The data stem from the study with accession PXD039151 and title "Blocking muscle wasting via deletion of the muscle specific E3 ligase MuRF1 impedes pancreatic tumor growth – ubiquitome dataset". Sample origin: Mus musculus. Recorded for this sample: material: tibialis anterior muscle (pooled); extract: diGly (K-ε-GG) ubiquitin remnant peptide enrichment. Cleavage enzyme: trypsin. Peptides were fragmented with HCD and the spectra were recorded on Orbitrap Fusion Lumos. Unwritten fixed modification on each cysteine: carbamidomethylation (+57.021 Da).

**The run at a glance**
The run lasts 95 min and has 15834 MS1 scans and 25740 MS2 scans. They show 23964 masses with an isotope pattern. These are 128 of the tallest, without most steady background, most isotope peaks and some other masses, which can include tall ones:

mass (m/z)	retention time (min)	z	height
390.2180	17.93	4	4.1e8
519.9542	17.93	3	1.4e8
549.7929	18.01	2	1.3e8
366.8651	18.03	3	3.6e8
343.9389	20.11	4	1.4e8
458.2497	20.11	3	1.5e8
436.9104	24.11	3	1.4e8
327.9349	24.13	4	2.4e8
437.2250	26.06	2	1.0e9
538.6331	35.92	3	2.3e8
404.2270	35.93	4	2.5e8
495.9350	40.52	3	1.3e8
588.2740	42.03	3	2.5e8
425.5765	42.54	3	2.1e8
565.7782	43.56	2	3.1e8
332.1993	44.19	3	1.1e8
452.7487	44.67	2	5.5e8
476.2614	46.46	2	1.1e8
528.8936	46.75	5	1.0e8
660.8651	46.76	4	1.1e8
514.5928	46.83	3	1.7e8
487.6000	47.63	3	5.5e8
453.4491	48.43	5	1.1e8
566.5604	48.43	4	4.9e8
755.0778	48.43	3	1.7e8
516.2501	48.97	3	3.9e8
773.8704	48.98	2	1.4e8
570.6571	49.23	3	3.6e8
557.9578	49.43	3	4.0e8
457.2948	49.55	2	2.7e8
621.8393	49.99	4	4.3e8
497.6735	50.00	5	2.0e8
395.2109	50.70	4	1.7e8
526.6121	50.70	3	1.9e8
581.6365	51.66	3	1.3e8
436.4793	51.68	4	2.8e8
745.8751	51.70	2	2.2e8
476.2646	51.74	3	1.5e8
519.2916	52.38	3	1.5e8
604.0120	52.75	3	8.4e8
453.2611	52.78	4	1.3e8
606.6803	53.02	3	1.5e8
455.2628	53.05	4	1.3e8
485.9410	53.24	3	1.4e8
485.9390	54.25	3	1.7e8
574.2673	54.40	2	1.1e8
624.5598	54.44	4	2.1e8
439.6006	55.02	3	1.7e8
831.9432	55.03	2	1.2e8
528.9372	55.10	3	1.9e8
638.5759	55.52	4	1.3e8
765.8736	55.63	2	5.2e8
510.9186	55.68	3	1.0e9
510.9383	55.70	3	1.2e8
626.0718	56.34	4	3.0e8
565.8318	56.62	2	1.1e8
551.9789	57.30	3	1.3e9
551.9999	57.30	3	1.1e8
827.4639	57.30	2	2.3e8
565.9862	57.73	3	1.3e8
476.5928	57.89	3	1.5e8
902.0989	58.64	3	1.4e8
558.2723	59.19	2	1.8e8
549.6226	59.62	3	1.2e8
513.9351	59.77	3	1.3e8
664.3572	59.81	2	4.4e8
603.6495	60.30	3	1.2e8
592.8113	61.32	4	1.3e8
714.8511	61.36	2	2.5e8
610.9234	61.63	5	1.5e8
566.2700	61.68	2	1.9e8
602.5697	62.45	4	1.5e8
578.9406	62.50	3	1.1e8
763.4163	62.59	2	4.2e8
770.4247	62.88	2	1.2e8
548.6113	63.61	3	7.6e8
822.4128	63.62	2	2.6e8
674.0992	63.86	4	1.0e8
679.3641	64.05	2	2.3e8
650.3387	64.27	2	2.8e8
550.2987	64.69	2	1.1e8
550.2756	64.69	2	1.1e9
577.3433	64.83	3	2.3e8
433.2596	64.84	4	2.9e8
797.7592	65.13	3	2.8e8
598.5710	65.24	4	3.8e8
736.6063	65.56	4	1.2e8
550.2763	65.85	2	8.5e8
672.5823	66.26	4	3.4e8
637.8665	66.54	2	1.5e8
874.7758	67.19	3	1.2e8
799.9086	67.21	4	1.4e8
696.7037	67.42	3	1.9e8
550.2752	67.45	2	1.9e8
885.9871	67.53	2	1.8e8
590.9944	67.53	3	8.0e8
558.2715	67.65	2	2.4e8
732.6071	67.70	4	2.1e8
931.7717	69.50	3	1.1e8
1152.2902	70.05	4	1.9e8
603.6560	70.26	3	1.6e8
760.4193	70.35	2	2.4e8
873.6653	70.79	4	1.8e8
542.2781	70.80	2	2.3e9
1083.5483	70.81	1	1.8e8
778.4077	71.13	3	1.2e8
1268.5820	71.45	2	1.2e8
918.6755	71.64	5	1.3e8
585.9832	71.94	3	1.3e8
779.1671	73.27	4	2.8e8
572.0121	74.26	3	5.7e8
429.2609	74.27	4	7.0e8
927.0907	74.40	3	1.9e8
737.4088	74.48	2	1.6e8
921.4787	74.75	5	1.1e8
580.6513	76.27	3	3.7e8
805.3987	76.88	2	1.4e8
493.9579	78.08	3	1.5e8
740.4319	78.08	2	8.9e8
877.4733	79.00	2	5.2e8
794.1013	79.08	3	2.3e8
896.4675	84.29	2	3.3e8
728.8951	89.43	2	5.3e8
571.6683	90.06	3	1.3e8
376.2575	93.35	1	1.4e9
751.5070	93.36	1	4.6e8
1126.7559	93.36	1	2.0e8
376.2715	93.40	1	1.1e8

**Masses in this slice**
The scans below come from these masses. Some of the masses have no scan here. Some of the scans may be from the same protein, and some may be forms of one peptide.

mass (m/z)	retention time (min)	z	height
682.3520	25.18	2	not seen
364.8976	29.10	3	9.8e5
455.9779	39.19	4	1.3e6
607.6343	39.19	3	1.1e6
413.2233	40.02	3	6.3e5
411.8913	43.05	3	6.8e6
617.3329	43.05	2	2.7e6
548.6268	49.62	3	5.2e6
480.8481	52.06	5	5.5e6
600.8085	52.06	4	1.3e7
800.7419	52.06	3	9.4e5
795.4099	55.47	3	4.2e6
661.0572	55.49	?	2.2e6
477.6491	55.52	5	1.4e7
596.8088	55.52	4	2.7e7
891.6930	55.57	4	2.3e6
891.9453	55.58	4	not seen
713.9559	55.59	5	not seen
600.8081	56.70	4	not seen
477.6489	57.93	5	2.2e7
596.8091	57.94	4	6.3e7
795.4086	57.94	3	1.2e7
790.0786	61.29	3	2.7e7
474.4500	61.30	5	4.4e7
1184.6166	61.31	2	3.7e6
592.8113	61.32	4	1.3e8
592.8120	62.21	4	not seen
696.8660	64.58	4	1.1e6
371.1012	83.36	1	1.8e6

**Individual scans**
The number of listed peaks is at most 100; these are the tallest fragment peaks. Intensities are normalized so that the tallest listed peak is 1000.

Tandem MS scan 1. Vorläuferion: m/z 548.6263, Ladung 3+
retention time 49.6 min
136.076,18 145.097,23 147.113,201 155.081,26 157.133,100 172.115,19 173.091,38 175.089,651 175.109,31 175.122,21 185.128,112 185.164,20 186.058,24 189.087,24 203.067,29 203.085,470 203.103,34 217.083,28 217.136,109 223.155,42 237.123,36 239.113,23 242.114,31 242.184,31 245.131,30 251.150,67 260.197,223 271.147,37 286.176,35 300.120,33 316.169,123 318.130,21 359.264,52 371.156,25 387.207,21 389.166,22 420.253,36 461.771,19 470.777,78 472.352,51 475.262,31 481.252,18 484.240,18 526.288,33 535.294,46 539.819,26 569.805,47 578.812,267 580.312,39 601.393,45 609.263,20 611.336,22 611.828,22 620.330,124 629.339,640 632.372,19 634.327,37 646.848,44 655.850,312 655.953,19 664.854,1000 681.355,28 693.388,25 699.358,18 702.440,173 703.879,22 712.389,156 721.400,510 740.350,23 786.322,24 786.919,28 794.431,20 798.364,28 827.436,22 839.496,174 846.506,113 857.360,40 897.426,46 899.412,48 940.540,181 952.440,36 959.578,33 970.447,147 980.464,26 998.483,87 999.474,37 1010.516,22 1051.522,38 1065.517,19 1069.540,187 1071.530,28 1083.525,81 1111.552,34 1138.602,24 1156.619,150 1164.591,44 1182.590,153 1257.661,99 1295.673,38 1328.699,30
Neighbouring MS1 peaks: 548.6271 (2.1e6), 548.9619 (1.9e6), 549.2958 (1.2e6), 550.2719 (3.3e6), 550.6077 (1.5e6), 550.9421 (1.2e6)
Leading candidate: AMIATSETHTELVIK
Confidence in the match: confident, 99%
Peak annotations: 664.854: y(12)^2, 175.089: a(2), 629.339: y(11)^2, 721.400: y(13)^2, 203.085: b(2), 655.850: y(12)-18^2, 578.812: y(10)^2, 260.197: y(2), 147.113: y(1), 940.540: y(8), 839.496: y(7), 702.440: y(6), 712.389: y(13)-18^2, 1156.619: y(10), 620.330: y(11)-18^2, 316.169: b(3), 185.128: internal IA, 217.136: internal MI-28, 157.133: internal IA-28, 1257.661: y(11), 470.777: y(8)^2, 359.264: y(3), 472.352: y(4), 569.805: y(10)-18^2, 535.294: y(9)^2, 601.393: y(5), 173.091: internal AT, 420.253: y(7)^2, 286.176: internal IAT, 526.288: y(9)-18^2, 300.120: internal TSE-18, 242.184: y(2)-18, 245.131: internal MI, 1328.699: y(12), 786.919: y(14)^2, 217.083: internal SE, 155.081: internal AT-18, 1138.602: y(10)-18, 189.087: internal TS, 145.097: internal AT-28, 239.113: internal TH, 389.166: internal ATSE, 318.130: internal TSE, 387.207: b(4), 461.771: y(8)-18^2

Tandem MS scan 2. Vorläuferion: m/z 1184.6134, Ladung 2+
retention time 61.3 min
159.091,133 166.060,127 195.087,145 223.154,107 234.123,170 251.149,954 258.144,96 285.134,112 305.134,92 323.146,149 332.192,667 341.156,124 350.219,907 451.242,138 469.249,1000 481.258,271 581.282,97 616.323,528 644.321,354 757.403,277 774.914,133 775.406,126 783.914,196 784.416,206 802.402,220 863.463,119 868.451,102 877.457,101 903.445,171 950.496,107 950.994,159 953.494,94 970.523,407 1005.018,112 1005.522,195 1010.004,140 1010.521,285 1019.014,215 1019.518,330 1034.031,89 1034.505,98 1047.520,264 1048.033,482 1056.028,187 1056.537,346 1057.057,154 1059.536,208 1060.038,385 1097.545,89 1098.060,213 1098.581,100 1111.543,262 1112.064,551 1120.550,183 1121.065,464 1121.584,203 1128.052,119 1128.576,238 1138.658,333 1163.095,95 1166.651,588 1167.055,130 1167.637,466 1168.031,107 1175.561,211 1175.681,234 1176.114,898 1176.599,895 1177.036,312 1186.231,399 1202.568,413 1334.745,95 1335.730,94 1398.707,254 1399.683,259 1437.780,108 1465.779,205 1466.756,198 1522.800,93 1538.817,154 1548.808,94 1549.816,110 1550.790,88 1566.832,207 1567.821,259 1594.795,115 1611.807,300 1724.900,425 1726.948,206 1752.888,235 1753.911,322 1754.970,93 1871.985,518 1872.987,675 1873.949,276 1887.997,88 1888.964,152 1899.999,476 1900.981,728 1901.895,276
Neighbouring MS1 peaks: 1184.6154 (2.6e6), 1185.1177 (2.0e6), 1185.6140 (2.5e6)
Leading candidate: LHVMYIGRPVPAMTWFHGQK
Confidence in the match: confident, 99%
Peak annotations: 469.249: y(4), 251.149: b(2), 350.219: b(3), 1176.114: precursor-17^2, 1872.987: a(16)+i, 332.192: y(3), 1166.651: b(10), 616.323: y(5), 1871.985: a(16), 1899.999: b(16), 1724.900: y(15), 1202.568: y(10), 970.523: b(8), 1060.038: y(18)^2+i, 644.321: b(5), 1138.658: a(10), 1019.518: b(17)^2+i, 1611.807: y(14), 1010.521: b(17)-17^2, 757.403: b(6), 481.258: b(4), 1047.520: b(18)^2, 1111.543: b(19)^2, 1398.707: y(12), 1752.888: b(15), 802.402: y(6), 1019.014: b(17)^2, 1059.536: y(18)^2, 1566.832: b(14), 784.416: b(14)^2+i, 1465.779: b(13), 783.914: b(14)^2, 903.445: y(7), 950.994: b(16)^2+i, 323.146: internal HGQ, 195.087: internal HG, 1010.004: y(17)^2, 451.242: y(4)-18, 159.091: Imm-W, 774.914: b(14)-18^2, 775.406: b(14)-17^2, 1128.052: y(19)^2, 1594.795: y(14)-17, 285.134: internal FH, 1549.816: b(14)-17, 1437.780: a(13), 223.154: a(2), 950.496: b(16)^2, 868.451: b(15)-17^2, 1034.505: y(8), 258.144: y(2)-17, 1334.745: b(12), 1548.808: b(14)-18, 953.494: b(8)-17, 1887.997: y(16)

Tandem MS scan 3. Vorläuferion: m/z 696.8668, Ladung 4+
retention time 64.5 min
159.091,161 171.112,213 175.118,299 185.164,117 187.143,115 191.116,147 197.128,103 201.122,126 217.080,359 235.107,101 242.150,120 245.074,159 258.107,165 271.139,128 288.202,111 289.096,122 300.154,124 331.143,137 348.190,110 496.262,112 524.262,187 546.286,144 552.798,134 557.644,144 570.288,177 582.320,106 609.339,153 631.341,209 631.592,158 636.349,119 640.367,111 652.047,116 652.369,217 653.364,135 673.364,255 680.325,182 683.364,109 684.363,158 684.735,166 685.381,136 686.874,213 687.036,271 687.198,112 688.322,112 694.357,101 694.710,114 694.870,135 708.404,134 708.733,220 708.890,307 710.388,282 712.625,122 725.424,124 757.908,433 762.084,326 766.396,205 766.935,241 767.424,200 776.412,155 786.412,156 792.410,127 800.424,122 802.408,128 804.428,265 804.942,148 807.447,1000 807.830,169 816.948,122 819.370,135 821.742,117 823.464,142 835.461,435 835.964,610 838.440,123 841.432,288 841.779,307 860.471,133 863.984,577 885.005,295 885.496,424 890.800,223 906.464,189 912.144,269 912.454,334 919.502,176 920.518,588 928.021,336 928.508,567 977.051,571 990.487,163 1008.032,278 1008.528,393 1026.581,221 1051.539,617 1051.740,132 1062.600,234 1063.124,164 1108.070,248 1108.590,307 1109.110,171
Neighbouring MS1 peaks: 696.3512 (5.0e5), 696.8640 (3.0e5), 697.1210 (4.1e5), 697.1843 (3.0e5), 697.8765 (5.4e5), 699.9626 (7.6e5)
Leading candidate: LGEAAQLSCQIVGRPLPDIK[GG]WYR
Confidence in the match: probable, 90%
Peak annotations: 807.447: y(12)^2, 1051.539: y(16)^2, 863.984: y(13)^2, 757.908: y(11)^2, 1008.528: y(15)^2+i, 928.021: y(14)^2, 175.118: y(1), 1008.032: y(15)^2, 1108.070: y(17)^2, 171.112: b(2), 766.396: y(4), 524.262: y(3), 570.288: b(6), 919.502: y(14)-17^2, 258.107: internal GEA, 159.091: Imm-W, 546.286: y(7)^2, 271.139: internal AAQ, 300.154: b(3), 838.440: b(16)-18^2, 683.364: b(7)

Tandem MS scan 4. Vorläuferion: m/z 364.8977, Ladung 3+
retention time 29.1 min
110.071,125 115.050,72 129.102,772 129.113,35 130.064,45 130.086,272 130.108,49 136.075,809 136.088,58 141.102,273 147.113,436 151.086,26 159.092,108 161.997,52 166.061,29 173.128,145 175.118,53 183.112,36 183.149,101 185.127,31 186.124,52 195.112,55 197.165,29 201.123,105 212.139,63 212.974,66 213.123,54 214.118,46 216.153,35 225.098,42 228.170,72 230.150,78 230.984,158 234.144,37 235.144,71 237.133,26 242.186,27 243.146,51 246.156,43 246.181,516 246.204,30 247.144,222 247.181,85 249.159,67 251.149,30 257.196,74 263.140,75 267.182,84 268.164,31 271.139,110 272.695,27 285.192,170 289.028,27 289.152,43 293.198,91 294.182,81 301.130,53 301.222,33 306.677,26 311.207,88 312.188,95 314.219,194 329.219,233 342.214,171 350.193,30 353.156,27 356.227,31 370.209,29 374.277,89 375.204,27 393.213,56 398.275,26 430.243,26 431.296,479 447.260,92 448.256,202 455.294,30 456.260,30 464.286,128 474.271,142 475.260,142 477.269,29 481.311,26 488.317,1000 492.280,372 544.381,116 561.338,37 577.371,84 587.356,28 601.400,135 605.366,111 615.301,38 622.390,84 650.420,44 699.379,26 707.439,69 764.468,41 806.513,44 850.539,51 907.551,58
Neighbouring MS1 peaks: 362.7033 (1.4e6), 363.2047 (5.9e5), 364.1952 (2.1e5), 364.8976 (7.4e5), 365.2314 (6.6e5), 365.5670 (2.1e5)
Leading candidate: KTVYIK[GG]VK
Confidence in the match: confident, 99%
Peak annotations: 488.317: y(3), 136.075: Imm-Y, 129.102: y(1)-18, 246.181: y(2), 147.113: y(1), 492.280: b(4), 130.086: y(1)-17, 329.219: b(3), 314.219: internal K[GG]V-28, 342.214: internal K[GG]V, 173.128: internal TV-28, 474.271: b(4)-18, 475.260: b(4)-17, 601.400: y(4), 464.286: a(4), 605.366: b(5), 201.123: internal TV, 312.188: b(3)-17, 311.207: b(3)-18, 577.371: a(5), 294.182: b(5)-18^2, 230.150: b(2), 263.140: internal VY, 228.170: y(2)-18, 235.144: internal VY-28, 212.139: b(2)-18, 213.123: b(2)-17, 764.468: y(5), 183.112: internal TV-18, 301.222: a(3), 356.227: internal IK[GG], 455.294: internal IK[GG]V, 477.269: internal TVYI, 587.356: b(5)-18

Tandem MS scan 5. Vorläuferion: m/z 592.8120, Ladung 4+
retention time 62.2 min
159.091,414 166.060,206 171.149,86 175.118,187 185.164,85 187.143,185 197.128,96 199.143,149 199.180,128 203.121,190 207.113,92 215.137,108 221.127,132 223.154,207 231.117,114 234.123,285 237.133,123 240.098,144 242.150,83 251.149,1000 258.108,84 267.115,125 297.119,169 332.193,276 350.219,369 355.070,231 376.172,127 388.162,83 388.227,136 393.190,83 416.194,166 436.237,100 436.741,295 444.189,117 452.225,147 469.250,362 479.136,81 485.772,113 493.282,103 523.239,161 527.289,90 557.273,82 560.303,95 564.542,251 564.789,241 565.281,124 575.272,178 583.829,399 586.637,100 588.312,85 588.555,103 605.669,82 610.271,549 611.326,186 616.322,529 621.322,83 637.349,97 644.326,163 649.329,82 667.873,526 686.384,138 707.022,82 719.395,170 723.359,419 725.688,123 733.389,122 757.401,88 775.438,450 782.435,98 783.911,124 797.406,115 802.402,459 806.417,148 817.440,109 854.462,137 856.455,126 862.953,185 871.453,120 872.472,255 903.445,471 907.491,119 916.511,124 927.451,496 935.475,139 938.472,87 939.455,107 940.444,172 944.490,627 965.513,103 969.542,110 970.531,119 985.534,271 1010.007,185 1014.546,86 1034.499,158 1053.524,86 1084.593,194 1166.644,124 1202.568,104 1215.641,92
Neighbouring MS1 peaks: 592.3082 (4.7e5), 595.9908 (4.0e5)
The same neutral mass as scan 2, in a different charge state. Shared peaks include scan 2's y(3), y(4), y(5), y(6), y(7), y(8), y(10) and y(17)^2.
Leading candidate: LHVMYIGRPVPAMTWFHGQK
Confidence in the match: confident, 99%
Peak annotations: 251.149: b(2), 944.490: y(16)^2, 616.322: y(5), 667.873: b(12)^2, 903.445: y(7), 802.402: y(6), 159.091: Imm-W, 583.829: b(10)^2, 350.219: b(3), 469.250: y(4), 332.193: y(3), 564.542: y(19)^4, 564.789: y(19)^4+i, 223.154: a(2), 203.121: internal VM-28, 862.953: y(15)^2, 1010.007: y(17)^2, 644.326: b(5), 1034.499: y(8), 806.417: y(14)^2, 452.225: y(7)^2, 935.475: y(16)-18^2, 1166.644: b(10), 783.911: b(14)^2, 237.133: internal HV, 733.389: b(13)^2, 970.531: b(8), 797.406: y(14)-18^2, 231.117: internal VM, 485.772: b(8)^2, 1202.568: y(10), 588.555: precursor-17^4, 197.128: internal PV, 757.401: b(6), 588.312: precursor-18^4, 393.190: y(6)-17^2

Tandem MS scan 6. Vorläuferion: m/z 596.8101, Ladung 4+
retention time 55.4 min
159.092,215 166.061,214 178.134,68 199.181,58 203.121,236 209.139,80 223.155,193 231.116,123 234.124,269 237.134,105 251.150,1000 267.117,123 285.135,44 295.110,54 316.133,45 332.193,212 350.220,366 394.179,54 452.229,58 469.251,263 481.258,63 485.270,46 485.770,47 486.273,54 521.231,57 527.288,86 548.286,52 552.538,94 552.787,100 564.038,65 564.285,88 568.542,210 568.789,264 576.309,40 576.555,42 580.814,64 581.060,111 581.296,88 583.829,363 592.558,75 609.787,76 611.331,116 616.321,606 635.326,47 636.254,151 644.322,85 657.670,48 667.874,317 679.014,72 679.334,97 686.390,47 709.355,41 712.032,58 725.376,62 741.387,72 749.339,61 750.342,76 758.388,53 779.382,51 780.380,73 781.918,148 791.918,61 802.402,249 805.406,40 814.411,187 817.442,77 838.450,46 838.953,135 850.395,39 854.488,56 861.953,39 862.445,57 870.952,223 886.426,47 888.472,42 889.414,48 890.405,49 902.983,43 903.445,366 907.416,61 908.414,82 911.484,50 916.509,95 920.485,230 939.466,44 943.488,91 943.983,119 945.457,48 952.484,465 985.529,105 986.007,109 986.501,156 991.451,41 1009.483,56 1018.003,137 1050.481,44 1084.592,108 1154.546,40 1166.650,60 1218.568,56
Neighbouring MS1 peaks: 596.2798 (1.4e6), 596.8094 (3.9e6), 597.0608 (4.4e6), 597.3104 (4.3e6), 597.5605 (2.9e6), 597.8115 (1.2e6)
Relative to scan 5, this peptide measures about 15.99 Da heavier. The peaks in common include scan 5's b(10)^2, b(12)^2, y(3), y(4), y(5), y(6), y(7) and y(7)^2. Shifted by that mass, divided by the ion's charge: that scan's b(13)^2 to 741.387, b(14)^2 to 791.918, y(8) to 1050.481, y(10) to 1218.568, y(14)^2 to 814.411.
Leading candidate: LHVMYIGRPVPAM[Oxidation]TWFHGQK
Confidence in the match: confident, 99%
Peak annotations: 251.150: b(2), 616.321: y(5), 952.484: y(16)^2, 350.220: b(3), 903.445: y(7), 583.829: b(10)^2, 667.874: b(12)^2, 568.789: y(19)^4+i, 469.251: y(4), 802.402: y(6), 203.121: internal VM-28, 920.485: y(16)-64^2, 870.952: y(15)^2, 159.092: Imm-W, 332.193: y(3), 568.542: y(19)^4, 223.155: a(2), 814.411: y(14)^2, 986.501: y(17)-64^2+i, 1018.003: y(17)^2, 838.953: y(15)-64^2, 267.117: internal MY-28, 231.116: internal VM, 943.983: y(16)-17^2, 581.060: precursor-64^4+i, 986.007: y(17)-64^2, 237.134: internal HV, 943.488: y(16)-18^2, 644.322: b(5), 209.139: internal HV-28, 609.787: y(10)^2, 592.558: precursor-17^4, 679.014: y(17)^3, 741.387: b(13)^2, 580.814: precursor-64^4, 481.258: b(4), 791.918: b(14)^2, 1166.650: b(10), 452.229: y(7)^2, 712.032: y(18)^3, 862.445: y(15)-17^2, 1218.568: y(10), 1009.483: y(17)-17^2, 486.273: b(8)^2+i, 295.110: internal MY, 394.179: internal VMY, 635.326: y(16)^3, 886.426: y(7)-17, 485.770: b(8)^2, 316.133: internal PAM[Oxidation], 285.135: internal FH, 1050.481: y(8), 805.406: y(14)-18^2, 861.953: y(15)-18^2

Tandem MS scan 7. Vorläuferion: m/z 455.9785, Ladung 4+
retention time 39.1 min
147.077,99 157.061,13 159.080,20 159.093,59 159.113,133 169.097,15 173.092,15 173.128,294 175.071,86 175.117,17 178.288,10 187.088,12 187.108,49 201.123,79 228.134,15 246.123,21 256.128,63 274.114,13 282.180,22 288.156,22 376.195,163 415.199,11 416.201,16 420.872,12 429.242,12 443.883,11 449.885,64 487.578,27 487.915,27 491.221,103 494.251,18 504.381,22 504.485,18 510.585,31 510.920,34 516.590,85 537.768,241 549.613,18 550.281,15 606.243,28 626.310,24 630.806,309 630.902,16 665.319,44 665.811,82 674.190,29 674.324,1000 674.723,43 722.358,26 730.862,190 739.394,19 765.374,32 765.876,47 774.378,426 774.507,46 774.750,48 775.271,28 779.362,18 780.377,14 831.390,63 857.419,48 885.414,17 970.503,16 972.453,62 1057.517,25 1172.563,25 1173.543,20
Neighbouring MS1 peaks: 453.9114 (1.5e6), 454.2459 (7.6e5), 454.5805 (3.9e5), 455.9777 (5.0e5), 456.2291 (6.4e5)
Leading candidate: SSVSLSWSRPKDDGGSR
Confidence in the match: confident, 99%
Peak annotations: 674.324: y(12)^2, 774.378: y(14)^2, 630.806: y(11)^2, 173.128: internal SL-28, 537.768: y(10)^2, 730.862: y(13)^2, 376.195: y(4), 159.113: internal SV-28, 491.221: y(5), 147.077: a(2), 175.071: b(2), 516.590: y(14)^3, 665.811: y(12)-17^2, 201.123: internal SL, 449.885: y(12)^3, 831.390: y(8), 256.128: b(3)-18, 159.093: Imm-W, 187.108: internal SV, 765.876: y(14)-17^2, 665.319: y(12)-18^2, 765.374: y(14)-18^2, 606.243: y(6), 487.915: y(13)^3+i, 487.578: y(13)^3, 722.358: y(13)-17^2, 288.156: internal SLS, 494.251: y(9)^2, 549.613: y(15)^3, 175.117: y(1), 416.201: y(8)^2, 169.097: internal SV-18, 780.377: b(15)^2, 157.061: b(2)-18, 420.872: y(11)^3

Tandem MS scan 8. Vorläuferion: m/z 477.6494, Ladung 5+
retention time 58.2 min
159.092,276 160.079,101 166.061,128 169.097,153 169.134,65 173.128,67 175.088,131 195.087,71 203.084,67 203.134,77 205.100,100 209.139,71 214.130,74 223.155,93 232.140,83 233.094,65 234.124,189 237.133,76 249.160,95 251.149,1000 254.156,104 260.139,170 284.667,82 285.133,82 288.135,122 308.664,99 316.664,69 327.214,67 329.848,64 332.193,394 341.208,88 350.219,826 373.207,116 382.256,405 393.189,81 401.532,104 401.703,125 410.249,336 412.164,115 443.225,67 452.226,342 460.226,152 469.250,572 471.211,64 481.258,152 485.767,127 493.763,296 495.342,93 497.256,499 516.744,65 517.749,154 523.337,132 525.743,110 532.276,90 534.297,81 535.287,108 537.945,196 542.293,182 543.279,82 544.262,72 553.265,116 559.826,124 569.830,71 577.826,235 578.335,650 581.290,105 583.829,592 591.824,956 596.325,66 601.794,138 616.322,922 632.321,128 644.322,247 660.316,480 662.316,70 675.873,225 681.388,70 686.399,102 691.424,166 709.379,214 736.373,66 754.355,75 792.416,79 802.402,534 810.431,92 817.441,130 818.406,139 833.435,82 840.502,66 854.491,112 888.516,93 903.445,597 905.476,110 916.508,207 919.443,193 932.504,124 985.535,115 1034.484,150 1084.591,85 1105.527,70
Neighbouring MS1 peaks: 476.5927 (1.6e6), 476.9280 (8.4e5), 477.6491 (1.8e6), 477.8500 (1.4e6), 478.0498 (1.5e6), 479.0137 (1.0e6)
The same neutral mass as scan 6, in a different charge state, but 3 min later. A modification may sit on another residue here, which would move the fragments between the two sites. Shared peaks include scan 6's b(2), b(3), y(3), y(4), y(5), y(6), y(7) and y(7)^2.
Leading candidate: LHVM[Oxidation]YIGRPVPAMTWFHGQK
Confidence in the match: confident, 99%
Peak annotations: 251.149: b(2), 591.824: b(10)^2, 616.322: y(5), 350.219: b(3), 903.445: y(7), 469.250: y(4), 802.402: y(6), 497.256: b(4), 660.316: b(5), 332.193: y(3), 452.226: y(7)^2, 410.249: internal GRPV, 493.763: b(8)^2, 159.092: Imm-W, 675.873: b(12)^2, 537.945: y(14)^3, 542.293: b(9)^2, 260.139: internal TW-28, 517.749: y(8)^2, 169.097: internal PA, 1034.484: y(8), 601.794: y(10)^2, 175.088: internal AM-28, 632.321: a(5), 401.703: y(6)^2, 288.135: internal TW, 553.265: y(9)^2, 401.532: y(10)^3, 205.100: internal MT-28, 308.664: y(5)^2, 223.155: a(2), 285.133: internal FH, 393.189: y(6)-17^2, 237.133: internal HV, 214.130: internal GR, 544.262: y(9)-18^2, 195.087: internal HG, 209.139: internal HV-28, 1105.527: y(9), 327.214: internal IGR, 443.225: y(7)-18^2, 203.084: internal AM, 233.094: internal MT, 471.211: internal WFH

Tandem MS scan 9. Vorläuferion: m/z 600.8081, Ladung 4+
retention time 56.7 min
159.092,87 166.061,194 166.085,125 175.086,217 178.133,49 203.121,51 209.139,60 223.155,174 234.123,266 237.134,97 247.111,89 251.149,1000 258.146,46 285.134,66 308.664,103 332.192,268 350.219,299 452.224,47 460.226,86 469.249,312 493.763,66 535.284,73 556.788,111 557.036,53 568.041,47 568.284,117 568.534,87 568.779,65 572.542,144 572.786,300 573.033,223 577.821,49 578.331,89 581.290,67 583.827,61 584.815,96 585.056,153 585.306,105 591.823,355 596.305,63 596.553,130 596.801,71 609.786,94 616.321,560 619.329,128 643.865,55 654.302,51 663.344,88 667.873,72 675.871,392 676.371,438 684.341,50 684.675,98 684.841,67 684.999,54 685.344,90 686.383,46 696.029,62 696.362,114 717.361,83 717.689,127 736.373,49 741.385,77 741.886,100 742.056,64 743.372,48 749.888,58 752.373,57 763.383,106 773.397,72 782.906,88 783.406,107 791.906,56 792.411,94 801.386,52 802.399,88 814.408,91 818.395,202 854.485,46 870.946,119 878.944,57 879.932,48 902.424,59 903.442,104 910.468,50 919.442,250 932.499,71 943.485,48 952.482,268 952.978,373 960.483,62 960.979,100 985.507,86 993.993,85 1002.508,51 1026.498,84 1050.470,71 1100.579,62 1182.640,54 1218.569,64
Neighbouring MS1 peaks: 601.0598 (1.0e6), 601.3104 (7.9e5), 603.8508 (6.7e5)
Compared with scan 6, the neutral mass is about 15.99 Da heavier. The peaks in common include that scan's y(7), y(7)^2, y(8), y(10), y(10)^2, y(14)^2, y(15)^2 and y(16)^2. Shifted by that mass, divided by the ion's charge: scan 6's b(8)^2 to 493.763, b(10) to 1182.640, b(10)^2 to 591.823, b(12)^2 to 675.871, y(17)^3 to 684.341.
Leading candidate: LHVM[Oxidation]YIGRPVPAM[Oxidation]TWFHGQK
Confidence in the match: likely, 80%
Next best: LHVM[Oxidation]YIGRPVPAMTW[Oxidation]FHGQK - unlikely, 20%
The site of the modification is ambiguous.
Peak annotations (top candidate): 251.149: b(2), 616.321: y(5), 676.371: b(12)^2+i, 675.871: b(12)^2, 952.978: y(16)^2+i, 591.823: b(10)^2, 469.249: y(4), 350.219: b(3), 332.192: y(3), 952.482: y(16)^2, 223.155: a(2), 596.553: precursor-17^4, 717.689: y(18)^3+i, 870.946: y(15)^2, 903.442: y(7), 308.664: y(5)^2, 684.675: y(17)^3+i, 237.134: internal HV, 609.786: y(10)^2, 814.408: y(14)^2, 247.111: internal VM[Oxidation], 802.399: y(6), 159.092: Imm-W, 1026.498: b(17)-17^2, 717.361: y(18)^3, 773.397: b(6), 1050.470: y(8), 596.801: precursor-17^4+i, 493.763: b(8)^2, 285.134: internal FH, 1218.569: y(10), 596.305: precursor-18^4, 209.139: internal HV-28, 1182.640: b(10), 684.341: y(17)^3, 943.485: y(16)-18^2, 452.224: y(7)^2, 258.146: y(2)-17

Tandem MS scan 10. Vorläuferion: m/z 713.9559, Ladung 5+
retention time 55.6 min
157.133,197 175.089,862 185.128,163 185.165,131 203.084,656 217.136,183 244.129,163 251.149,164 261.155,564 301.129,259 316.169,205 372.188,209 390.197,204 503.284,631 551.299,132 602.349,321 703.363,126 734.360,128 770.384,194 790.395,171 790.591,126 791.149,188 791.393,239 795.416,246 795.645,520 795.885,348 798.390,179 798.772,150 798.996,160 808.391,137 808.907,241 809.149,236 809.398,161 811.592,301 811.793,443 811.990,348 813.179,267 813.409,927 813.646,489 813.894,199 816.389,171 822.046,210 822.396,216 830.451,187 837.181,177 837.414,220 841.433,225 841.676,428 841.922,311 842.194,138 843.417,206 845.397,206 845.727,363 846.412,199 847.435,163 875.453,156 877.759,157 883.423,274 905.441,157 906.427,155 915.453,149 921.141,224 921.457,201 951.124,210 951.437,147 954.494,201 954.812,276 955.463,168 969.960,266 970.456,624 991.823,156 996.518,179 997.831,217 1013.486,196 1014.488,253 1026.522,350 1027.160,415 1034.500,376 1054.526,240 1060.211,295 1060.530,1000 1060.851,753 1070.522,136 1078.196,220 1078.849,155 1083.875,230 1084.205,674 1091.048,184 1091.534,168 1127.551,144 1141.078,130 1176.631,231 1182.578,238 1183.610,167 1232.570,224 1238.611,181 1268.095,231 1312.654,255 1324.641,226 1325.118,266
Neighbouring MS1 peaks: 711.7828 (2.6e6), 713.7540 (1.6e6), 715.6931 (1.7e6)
Leading candidate: AMIATSETHTELVIKEADRN[Deamidated]DSGTYDLVLENK at M+1
Confidence in the match: possible, 60%
Next best: AMIATSETHTELVIKEADRNDSGTYDLVLENK at M+2 - unlikely, 30%
A deamidated peptide is hard to tell from a heavier isotope of the unmodified one.
Peak annotations (top candidate): 175.089: a(2), 1084.205: y(29)^3+i, 203.084: b(2), 503.284: y(4), 970.456: y(17)^2, 261.155: y(2), 1034.500: y(18)^2, 1026.522: y(27)^3, 602.349: y(5), 1083.875: y(29)^3, 841.433: y(22)^3, 372.188: y(3)-18, 316.169: b(3), 390.197: y(3), 954.494: y(25)^3, 830.451: y(7), 1091.048: y(19)^2, 1238.611: y(11), 244.129: y(2)-17

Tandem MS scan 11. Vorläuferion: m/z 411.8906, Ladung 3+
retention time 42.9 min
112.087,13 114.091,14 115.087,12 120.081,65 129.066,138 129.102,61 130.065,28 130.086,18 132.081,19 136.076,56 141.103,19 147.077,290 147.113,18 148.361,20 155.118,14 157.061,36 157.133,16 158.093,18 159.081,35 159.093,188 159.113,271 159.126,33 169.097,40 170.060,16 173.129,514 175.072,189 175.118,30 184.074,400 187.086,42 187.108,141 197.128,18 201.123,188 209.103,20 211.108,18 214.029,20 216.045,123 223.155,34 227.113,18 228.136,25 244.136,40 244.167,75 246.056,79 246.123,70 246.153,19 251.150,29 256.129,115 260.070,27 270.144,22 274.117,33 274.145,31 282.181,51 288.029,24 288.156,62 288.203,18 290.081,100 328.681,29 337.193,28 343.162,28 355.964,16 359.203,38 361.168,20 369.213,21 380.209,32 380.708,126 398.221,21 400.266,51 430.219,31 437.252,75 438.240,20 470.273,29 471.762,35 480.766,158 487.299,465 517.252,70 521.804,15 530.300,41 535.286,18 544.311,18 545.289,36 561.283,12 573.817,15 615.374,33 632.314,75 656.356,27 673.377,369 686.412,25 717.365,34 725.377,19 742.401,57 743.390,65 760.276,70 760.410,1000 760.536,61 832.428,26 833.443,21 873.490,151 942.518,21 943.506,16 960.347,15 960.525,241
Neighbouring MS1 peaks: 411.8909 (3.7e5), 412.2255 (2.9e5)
Relative to scan 7, this peptide measures about 587.23 Da lighter. Shared peaks include scan 7's b(2). Moved by the same mass, divided by the ion's charge: scan 7's y(11)^2 to 337.193 (y(5)^2 here), y(12)^2 to 380.708 (y(6)^2 here), y(13)^2 to 437.252 (y(7)^2 here), y(14)^2 to 480.766 (y(8)^2 here).
Leading candidate: SSVSLSWSRPK
Confidence in the match: confident, 99%
Peak annotations: 760.410: y(6), 173.129: internal SL-28, 487.299: y(4), 673.377: y(5), 147.077: a(2), 159.113: internal SV-28, 960.525: y(8), 175.072: b(2), 201.123: internal SL, 159.093: Imm-W, 480.766: y(8)^2, 873.490: y(7), 187.108: internal SV, 380.708: y(6)^2, 256.129: b(3)-18, 437.252: y(7)^2, 244.167: y(2), 246.123: internal SW-28, 517.252: internal SWSR, 743.390: y(6)-17, 288.156: internal SLS, 129.102: y(1)-18, 742.401: y(6)-18, 400.266: y(3), 530.300: y(9)^2, 169.097: internal SV-18, 157.061: b(2)-18, 471.762: y(8)-18^2, 274.117: internal SW, 430.219: internal WSR, 470.273: y(4)-17, 328.681: y(5)-17^2, 337.193: y(5)^2, 343.162: b(4)-18, 656.356: y(5)-17, 270.144: internal SLS-18, 942.518: y(8)-18, 361.168: b(4), 147.113: y(1), 130.086: y(1)-17, 943.506: y(8)-17, 573.817: y(10)^2, 112.087: Imm-R-17, 561.283: b(6)

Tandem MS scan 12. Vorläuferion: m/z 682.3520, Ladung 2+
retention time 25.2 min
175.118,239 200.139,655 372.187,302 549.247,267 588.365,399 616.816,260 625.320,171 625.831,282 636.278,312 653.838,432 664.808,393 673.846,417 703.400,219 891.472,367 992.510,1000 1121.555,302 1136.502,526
Leading candidate: K[GG]ETSTDKWVR
Confidence in the match: confident, 99%
Peak annotations: 992.510: y(8), 673.846: precursor-17^2, 588.365: y(4), 891.472: y(7), 1121.555: y(9), 372.187: b(2), 175.118: y(1)

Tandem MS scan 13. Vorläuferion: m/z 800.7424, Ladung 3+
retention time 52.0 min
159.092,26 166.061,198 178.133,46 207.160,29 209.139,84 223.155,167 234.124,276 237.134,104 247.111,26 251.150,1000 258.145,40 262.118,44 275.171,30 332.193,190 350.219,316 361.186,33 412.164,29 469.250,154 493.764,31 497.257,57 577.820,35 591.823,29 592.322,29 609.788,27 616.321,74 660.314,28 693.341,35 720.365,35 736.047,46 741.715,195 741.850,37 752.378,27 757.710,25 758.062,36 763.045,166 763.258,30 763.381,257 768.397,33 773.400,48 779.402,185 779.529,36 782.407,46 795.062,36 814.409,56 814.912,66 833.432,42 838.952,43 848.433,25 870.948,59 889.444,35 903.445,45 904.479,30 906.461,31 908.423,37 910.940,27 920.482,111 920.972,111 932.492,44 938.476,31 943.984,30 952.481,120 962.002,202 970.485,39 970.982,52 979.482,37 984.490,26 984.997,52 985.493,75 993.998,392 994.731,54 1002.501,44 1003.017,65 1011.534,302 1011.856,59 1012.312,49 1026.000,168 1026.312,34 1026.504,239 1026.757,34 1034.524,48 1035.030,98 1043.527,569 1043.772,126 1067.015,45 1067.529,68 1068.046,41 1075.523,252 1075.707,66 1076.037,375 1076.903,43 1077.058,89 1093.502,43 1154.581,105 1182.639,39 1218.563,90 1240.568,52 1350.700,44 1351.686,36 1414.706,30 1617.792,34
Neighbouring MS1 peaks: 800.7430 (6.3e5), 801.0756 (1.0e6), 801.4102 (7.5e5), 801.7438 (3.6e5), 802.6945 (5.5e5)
Against scan 6, the neutral mass is about 15.99 Da heavier. Shared peaks include that scan's y(4), y(5), y(7), y(10), y(10)^2, y(14)^2, y(15)^2 and y(16)^2. Moved by the same mass, divided by the ion's charge: that scan's b(4) to 497.257, b(5) to 660.314, b(8)^2 to 493.764, b(10) to 1182.639, b(10)^2 to 591.823.
Leading candidate: LHVM[Oxidation]YIGRPVPAM[Oxidation]TWFHGQK
Confidence in the match: confident, 99%
Peak annotations: 251.150: b(2), 993.998: y(17)-64^2, 350.219: b(3), 763.381: y(19)^3+i, 1075.523: y(18)^2, 1026.504: b(17)-17^2, 332.193: y(3), 779.402: precursor-64^3, 1026.000: y(17)^2, 223.155: a(2), 763.045: y(19)^3, 469.250: y(4), 952.481: y(16)^2, 920.482: y(16)-64^2, 1218.563: y(10), 616.321: y(5), 814.912: y(14)^2+i, 870.948: y(15)^2, 497.257: b(4), 814.409: y(14)^2, 773.400: b(6), 782.407: y(14)-64^2, 903.445: y(7), 1067.015: y(18)-17^2, 1350.700: y(12)-64, 838.952: y(15)-64^2, 258.145: y(2)-17, 1182.639: b(10), 795.062: precursor-17^3, 493.764: b(8)^2, 275.171: y(2), 592.322: b(10)^2+i, 591.823: b(10)^2, 660.314: b(5), 609.788: y(10)^2, 159.092: Imm-W

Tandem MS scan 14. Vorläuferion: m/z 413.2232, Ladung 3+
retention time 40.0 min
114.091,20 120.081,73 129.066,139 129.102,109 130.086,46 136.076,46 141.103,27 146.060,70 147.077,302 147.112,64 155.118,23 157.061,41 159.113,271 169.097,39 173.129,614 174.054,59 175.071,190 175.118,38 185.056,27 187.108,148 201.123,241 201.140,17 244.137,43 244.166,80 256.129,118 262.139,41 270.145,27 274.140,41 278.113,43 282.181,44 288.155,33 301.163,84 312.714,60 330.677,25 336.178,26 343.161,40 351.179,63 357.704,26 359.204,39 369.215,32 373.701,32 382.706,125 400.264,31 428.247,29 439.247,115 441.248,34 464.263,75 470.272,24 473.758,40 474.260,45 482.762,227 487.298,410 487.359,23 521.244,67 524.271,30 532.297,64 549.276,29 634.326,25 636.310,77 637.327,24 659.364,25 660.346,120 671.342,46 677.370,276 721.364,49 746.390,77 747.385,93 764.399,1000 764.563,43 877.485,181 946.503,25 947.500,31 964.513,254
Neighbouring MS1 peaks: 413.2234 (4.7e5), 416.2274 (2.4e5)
Against scan 11, this peptide measures about 4.00 Da heavier. The peaks in common include scan 11's b(2), y(1), y(2), y(3) and y(4). Shifted by that mass, divided by the ion's charge: that scan's y(5) to 677.370, y(6) to 764.399, y(6)^2 to 382.706, y(7) to 877.485, y(7)^2 to 439.247.
Leading candidate: SSVSLSW[Trp->Kynurenin]SRPK
Confidence in the match: probable, 90%
Peak annotations: 764.399: y(6), 173.129: internal SL-28, 487.298: y(4), 147.077: a(2), 677.370: y(5), 159.113: internal SV-28, 964.513: y(8), 201.123: internal SL, 482.762: y(8)^2, 175.071: b(2), 877.485: y(7), 187.108: internal SV, 382.706: y(6)^2, 660.346: y(5)-17, 256.129: b(3)-18, 439.247: y(7)^2, 129.102: y(1)-18, 747.385: y(6)-17, 244.166: y(2), 746.390: y(6)-18, 521.244: internal SW[Trp->Kynurenin]SR, 147.112: y(1), 532.297: y(9)^2, 130.086: y(1)-17, 474.260: b(5), 244.137: internal SR, 278.113: internal SW[Trp->Kynurenin], 157.061: b(2)-18, 274.140: b(3), 343.161: b(4)-18, 473.758: y(8)-18^2, 169.097: internal SV-18, 288.155: internal SLS, 373.701: y(6)-18^2, 400.264: y(3), 947.500: y(8)-17, 270.145: internal SLS-18, 946.503: y(8)-18, 330.677: y(5)-17^2, 659.364: y(5)-18, 470.272: y(4)-17

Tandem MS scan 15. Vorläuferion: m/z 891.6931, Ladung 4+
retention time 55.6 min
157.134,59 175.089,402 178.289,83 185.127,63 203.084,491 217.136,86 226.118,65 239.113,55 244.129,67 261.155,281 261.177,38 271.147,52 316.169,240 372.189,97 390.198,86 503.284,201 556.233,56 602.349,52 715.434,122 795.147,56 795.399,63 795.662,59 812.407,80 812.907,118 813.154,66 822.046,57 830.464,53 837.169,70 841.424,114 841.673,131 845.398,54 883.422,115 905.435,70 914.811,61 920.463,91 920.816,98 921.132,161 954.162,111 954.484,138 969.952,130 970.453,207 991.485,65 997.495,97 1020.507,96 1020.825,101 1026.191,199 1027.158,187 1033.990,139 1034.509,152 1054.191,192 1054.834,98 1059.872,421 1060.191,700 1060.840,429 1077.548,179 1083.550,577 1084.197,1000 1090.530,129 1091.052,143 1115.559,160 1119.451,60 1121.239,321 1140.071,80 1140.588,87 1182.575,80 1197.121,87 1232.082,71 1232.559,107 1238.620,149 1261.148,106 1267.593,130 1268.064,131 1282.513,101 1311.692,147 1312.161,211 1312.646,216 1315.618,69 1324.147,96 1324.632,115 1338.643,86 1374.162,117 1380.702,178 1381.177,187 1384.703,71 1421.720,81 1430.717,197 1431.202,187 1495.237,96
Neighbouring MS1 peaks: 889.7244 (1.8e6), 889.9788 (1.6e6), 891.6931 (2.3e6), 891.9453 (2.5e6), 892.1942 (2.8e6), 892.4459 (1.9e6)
Relative to scan 1, this peptide measures about 1919.89 Da heavier. Recurring here: scan 1's b(2) and b(3). Shifted by that mass, divided by the ion's charge: that scan's y(8)^2 to 1430.717 (y(25)^2 here), y(9)^2 to 1495.237 (y(26)^2 here).
Leading candidate: AMIATSETHTELVIKEADRNDSGTYDLVLENK
Confidence in the match: confident, 99%
Peak annotations: 1083.550: y(29)^3, 203.084: b(2), 1059.872: y(28)^3, 175.089: a(2), 1121.239: y(30)^3, 261.155: y(2), 316.169: b(3), 970.453: y(17)^2+i, 503.284: y(4), 1026.191: y(27)^3, 1430.717: y(25)^2, 1077.548: y(9)-17, 1238.620: y(11), 1311.692: y(23)^2, 1033.990: y(18)^2, 969.952: y(17)^2, 1267.593: b(12)-18, 1090.530: y(19)^2, 715.434: y(6), 812.907: y(29)^4, 954.162: y(25)^3, 1261.148: y(22)^2, 372.189: y(3)-18, 1495.237: y(26)^2, 920.463: y(24)^3, 390.198: y(3), 1421.720: y(25)-18^2, 812.407: y(14)^2, 1140.071: y(20)^2, 1384.703: b(13), 905.435: y(16)^2, 244.129: y(2)-17, 813.154: y(29)^4+i, 185.127: internal IA, 157.134: internal IA-28, 239.113: internal TH, 830.464: y(7), 602.349: y(5)

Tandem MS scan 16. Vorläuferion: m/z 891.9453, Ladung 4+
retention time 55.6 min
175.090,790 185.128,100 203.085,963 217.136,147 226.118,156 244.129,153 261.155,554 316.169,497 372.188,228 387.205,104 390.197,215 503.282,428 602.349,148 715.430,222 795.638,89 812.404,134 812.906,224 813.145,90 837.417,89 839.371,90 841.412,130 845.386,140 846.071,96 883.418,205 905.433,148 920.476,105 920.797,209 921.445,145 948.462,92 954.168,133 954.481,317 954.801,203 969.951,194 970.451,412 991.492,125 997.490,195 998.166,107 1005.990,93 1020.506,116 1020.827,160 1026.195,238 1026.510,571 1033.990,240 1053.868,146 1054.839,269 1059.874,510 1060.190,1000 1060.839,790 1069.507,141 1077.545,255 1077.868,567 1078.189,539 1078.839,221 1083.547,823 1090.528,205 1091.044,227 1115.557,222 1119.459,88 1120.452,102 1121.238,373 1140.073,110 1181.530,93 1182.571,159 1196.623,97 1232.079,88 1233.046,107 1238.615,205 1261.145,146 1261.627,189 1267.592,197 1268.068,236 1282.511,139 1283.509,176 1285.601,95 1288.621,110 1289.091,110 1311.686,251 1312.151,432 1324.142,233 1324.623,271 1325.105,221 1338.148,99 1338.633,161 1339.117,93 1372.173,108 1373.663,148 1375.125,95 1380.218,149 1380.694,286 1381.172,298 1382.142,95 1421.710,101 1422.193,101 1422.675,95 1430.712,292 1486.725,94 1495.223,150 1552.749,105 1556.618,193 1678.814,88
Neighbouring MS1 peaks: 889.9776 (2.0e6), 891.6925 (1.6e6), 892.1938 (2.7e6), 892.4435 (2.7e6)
Leading candidate: AMIATSETHTELVIKEADRNDSGTYDLVLENK at M+1
Confidence in the match: confident, 99%
Peak annotations: 203.085: b(2), 1083.547: y(29)^3, 175.090: a(2), 261.155: y(2), 1059.874: y(28)^3, 316.169: b(3), 503.282: y(4), 970.451: y(17)^2+i, 1121.238: y(30)^3, 1430.712: y(25)^2, 1077.545: y(9)-17, 1311.686: y(23)^2, 1033.990: y(18)^2, 372.188: y(3)-18, 812.906: y(29)^4, 715.430: y(6), 390.197: y(3), 1090.528: y(19)^2, 1238.615: y(11), 1267.592: b(12)-18, 969.951: y(17)^2, 244.129: y(2)-17, 1495.223: y(26)^2, 1380.218: y(24)^2, 905.433: y(16)^2, 602.349: y(5), 1261.145: y(22)^2, 812.404: y(14)^2, 954.168: y(25)^3, 1140.073: y(20)^2, 920.476: y(24)^3, 387.205: b(4), 1422.193: y(25)-17^2, 1421.710: y(25)-18^2, 185.128: internal IA, 1196.623: y(21)^2, 1285.601: b(12), 1486.725: y(26)-17^2

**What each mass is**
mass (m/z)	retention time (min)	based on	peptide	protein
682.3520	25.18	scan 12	K[GG]ETSTDKWVR	Ttn
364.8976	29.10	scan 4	KTVYIK[GG]VK	Ttn
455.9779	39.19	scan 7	SSVSLSWSRPKDDGGSR	Ttn
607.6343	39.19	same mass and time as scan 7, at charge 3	SSVSLSWSRPKDDGGSR	Ttn
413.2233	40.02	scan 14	SSVSLSW[Trp->Kynurenin]SRPK	Ttn
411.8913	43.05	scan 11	SSVSLSWSRPK	Ttn
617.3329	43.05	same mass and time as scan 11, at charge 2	SSVSLSWSRPK	Ttn
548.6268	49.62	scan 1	AMIATSETHTELVIK	Ttn
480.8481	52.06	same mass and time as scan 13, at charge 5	LHVM[Oxidation]YIGRPVPAM[Oxidation]TWFHGQK	Ttn
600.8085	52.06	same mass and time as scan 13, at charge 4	LHVM[Oxidation]YIGRPVPAM[Oxidation]TWFHGQK	Ttn
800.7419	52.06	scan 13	LHVM[Oxidation]YIGRPVPAM[Oxidation]TWFHGQK	Ttn
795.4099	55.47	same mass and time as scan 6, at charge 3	LHVMYIGRPVPAM[Oxidation]TWFHGQK	Ttn
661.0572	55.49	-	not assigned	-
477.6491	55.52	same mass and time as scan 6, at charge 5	LHVMYIGRPVPAM[Oxidation]TWFHGQK	Ttn
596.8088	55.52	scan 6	LHVMYIGRPVPAM[Oxidation]TWFHGQK	Ttn
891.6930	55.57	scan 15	AMIATSETHTELVIKEADRNDSGTYDLVLENK	Ttn
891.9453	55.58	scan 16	AMIATSETHTELVIKEADRNDSGTYDLVLENK at M+1	Ttn
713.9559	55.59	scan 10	AMIATSETHTELVIKEADRN[Deamidated]DSGTYDLVLENK at M+1 (uncertain)	Ttn
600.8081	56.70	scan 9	LHVM[Oxidation]YIGRPVPAM[Oxidation]TWFHGQK (site uncertain)	Ttn
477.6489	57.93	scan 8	LHVM[Oxidation]YIGRPVPAMTWFHGQK	Ttn
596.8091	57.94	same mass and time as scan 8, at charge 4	LHVM[Oxidation]YIGRPVPAMTWFHGQK	Ttn
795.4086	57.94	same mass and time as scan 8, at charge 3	LHVM[Oxidation]YIGRPVPAMTWFHGQK	Ttn
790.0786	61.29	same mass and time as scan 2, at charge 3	LHVMYIGRPVPAMTWFHGQK	Ttn
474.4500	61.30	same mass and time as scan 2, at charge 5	LHVMYIGRPVPAMTWFHGQK	Ttn
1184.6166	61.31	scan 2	LHVMYIGRPVPAMTWFHGQK	Ttn
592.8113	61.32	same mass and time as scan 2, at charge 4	LHVMYIGRPVPAMTWFHGQK	Ttn
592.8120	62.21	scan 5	LHVMYIGRPVPAMTWFHGQK	Ttn
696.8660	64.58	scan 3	LGEAAQLSCQIVGRPLPDIK[GG]WYR	Ttn
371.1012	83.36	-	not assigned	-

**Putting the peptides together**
- Scans 1, 2, 3, 4, 5, 6, 7, 8, 9, 10, 11, 12, 13, 14, 15 and 16: 8 peptides of Titin (Ttn, A2ASS6). These scans cover residues 31970-32001, 32005-32012, 32133-32149, 32158-32167, 32335-32357 and 32437-32456 of its 35213 residues.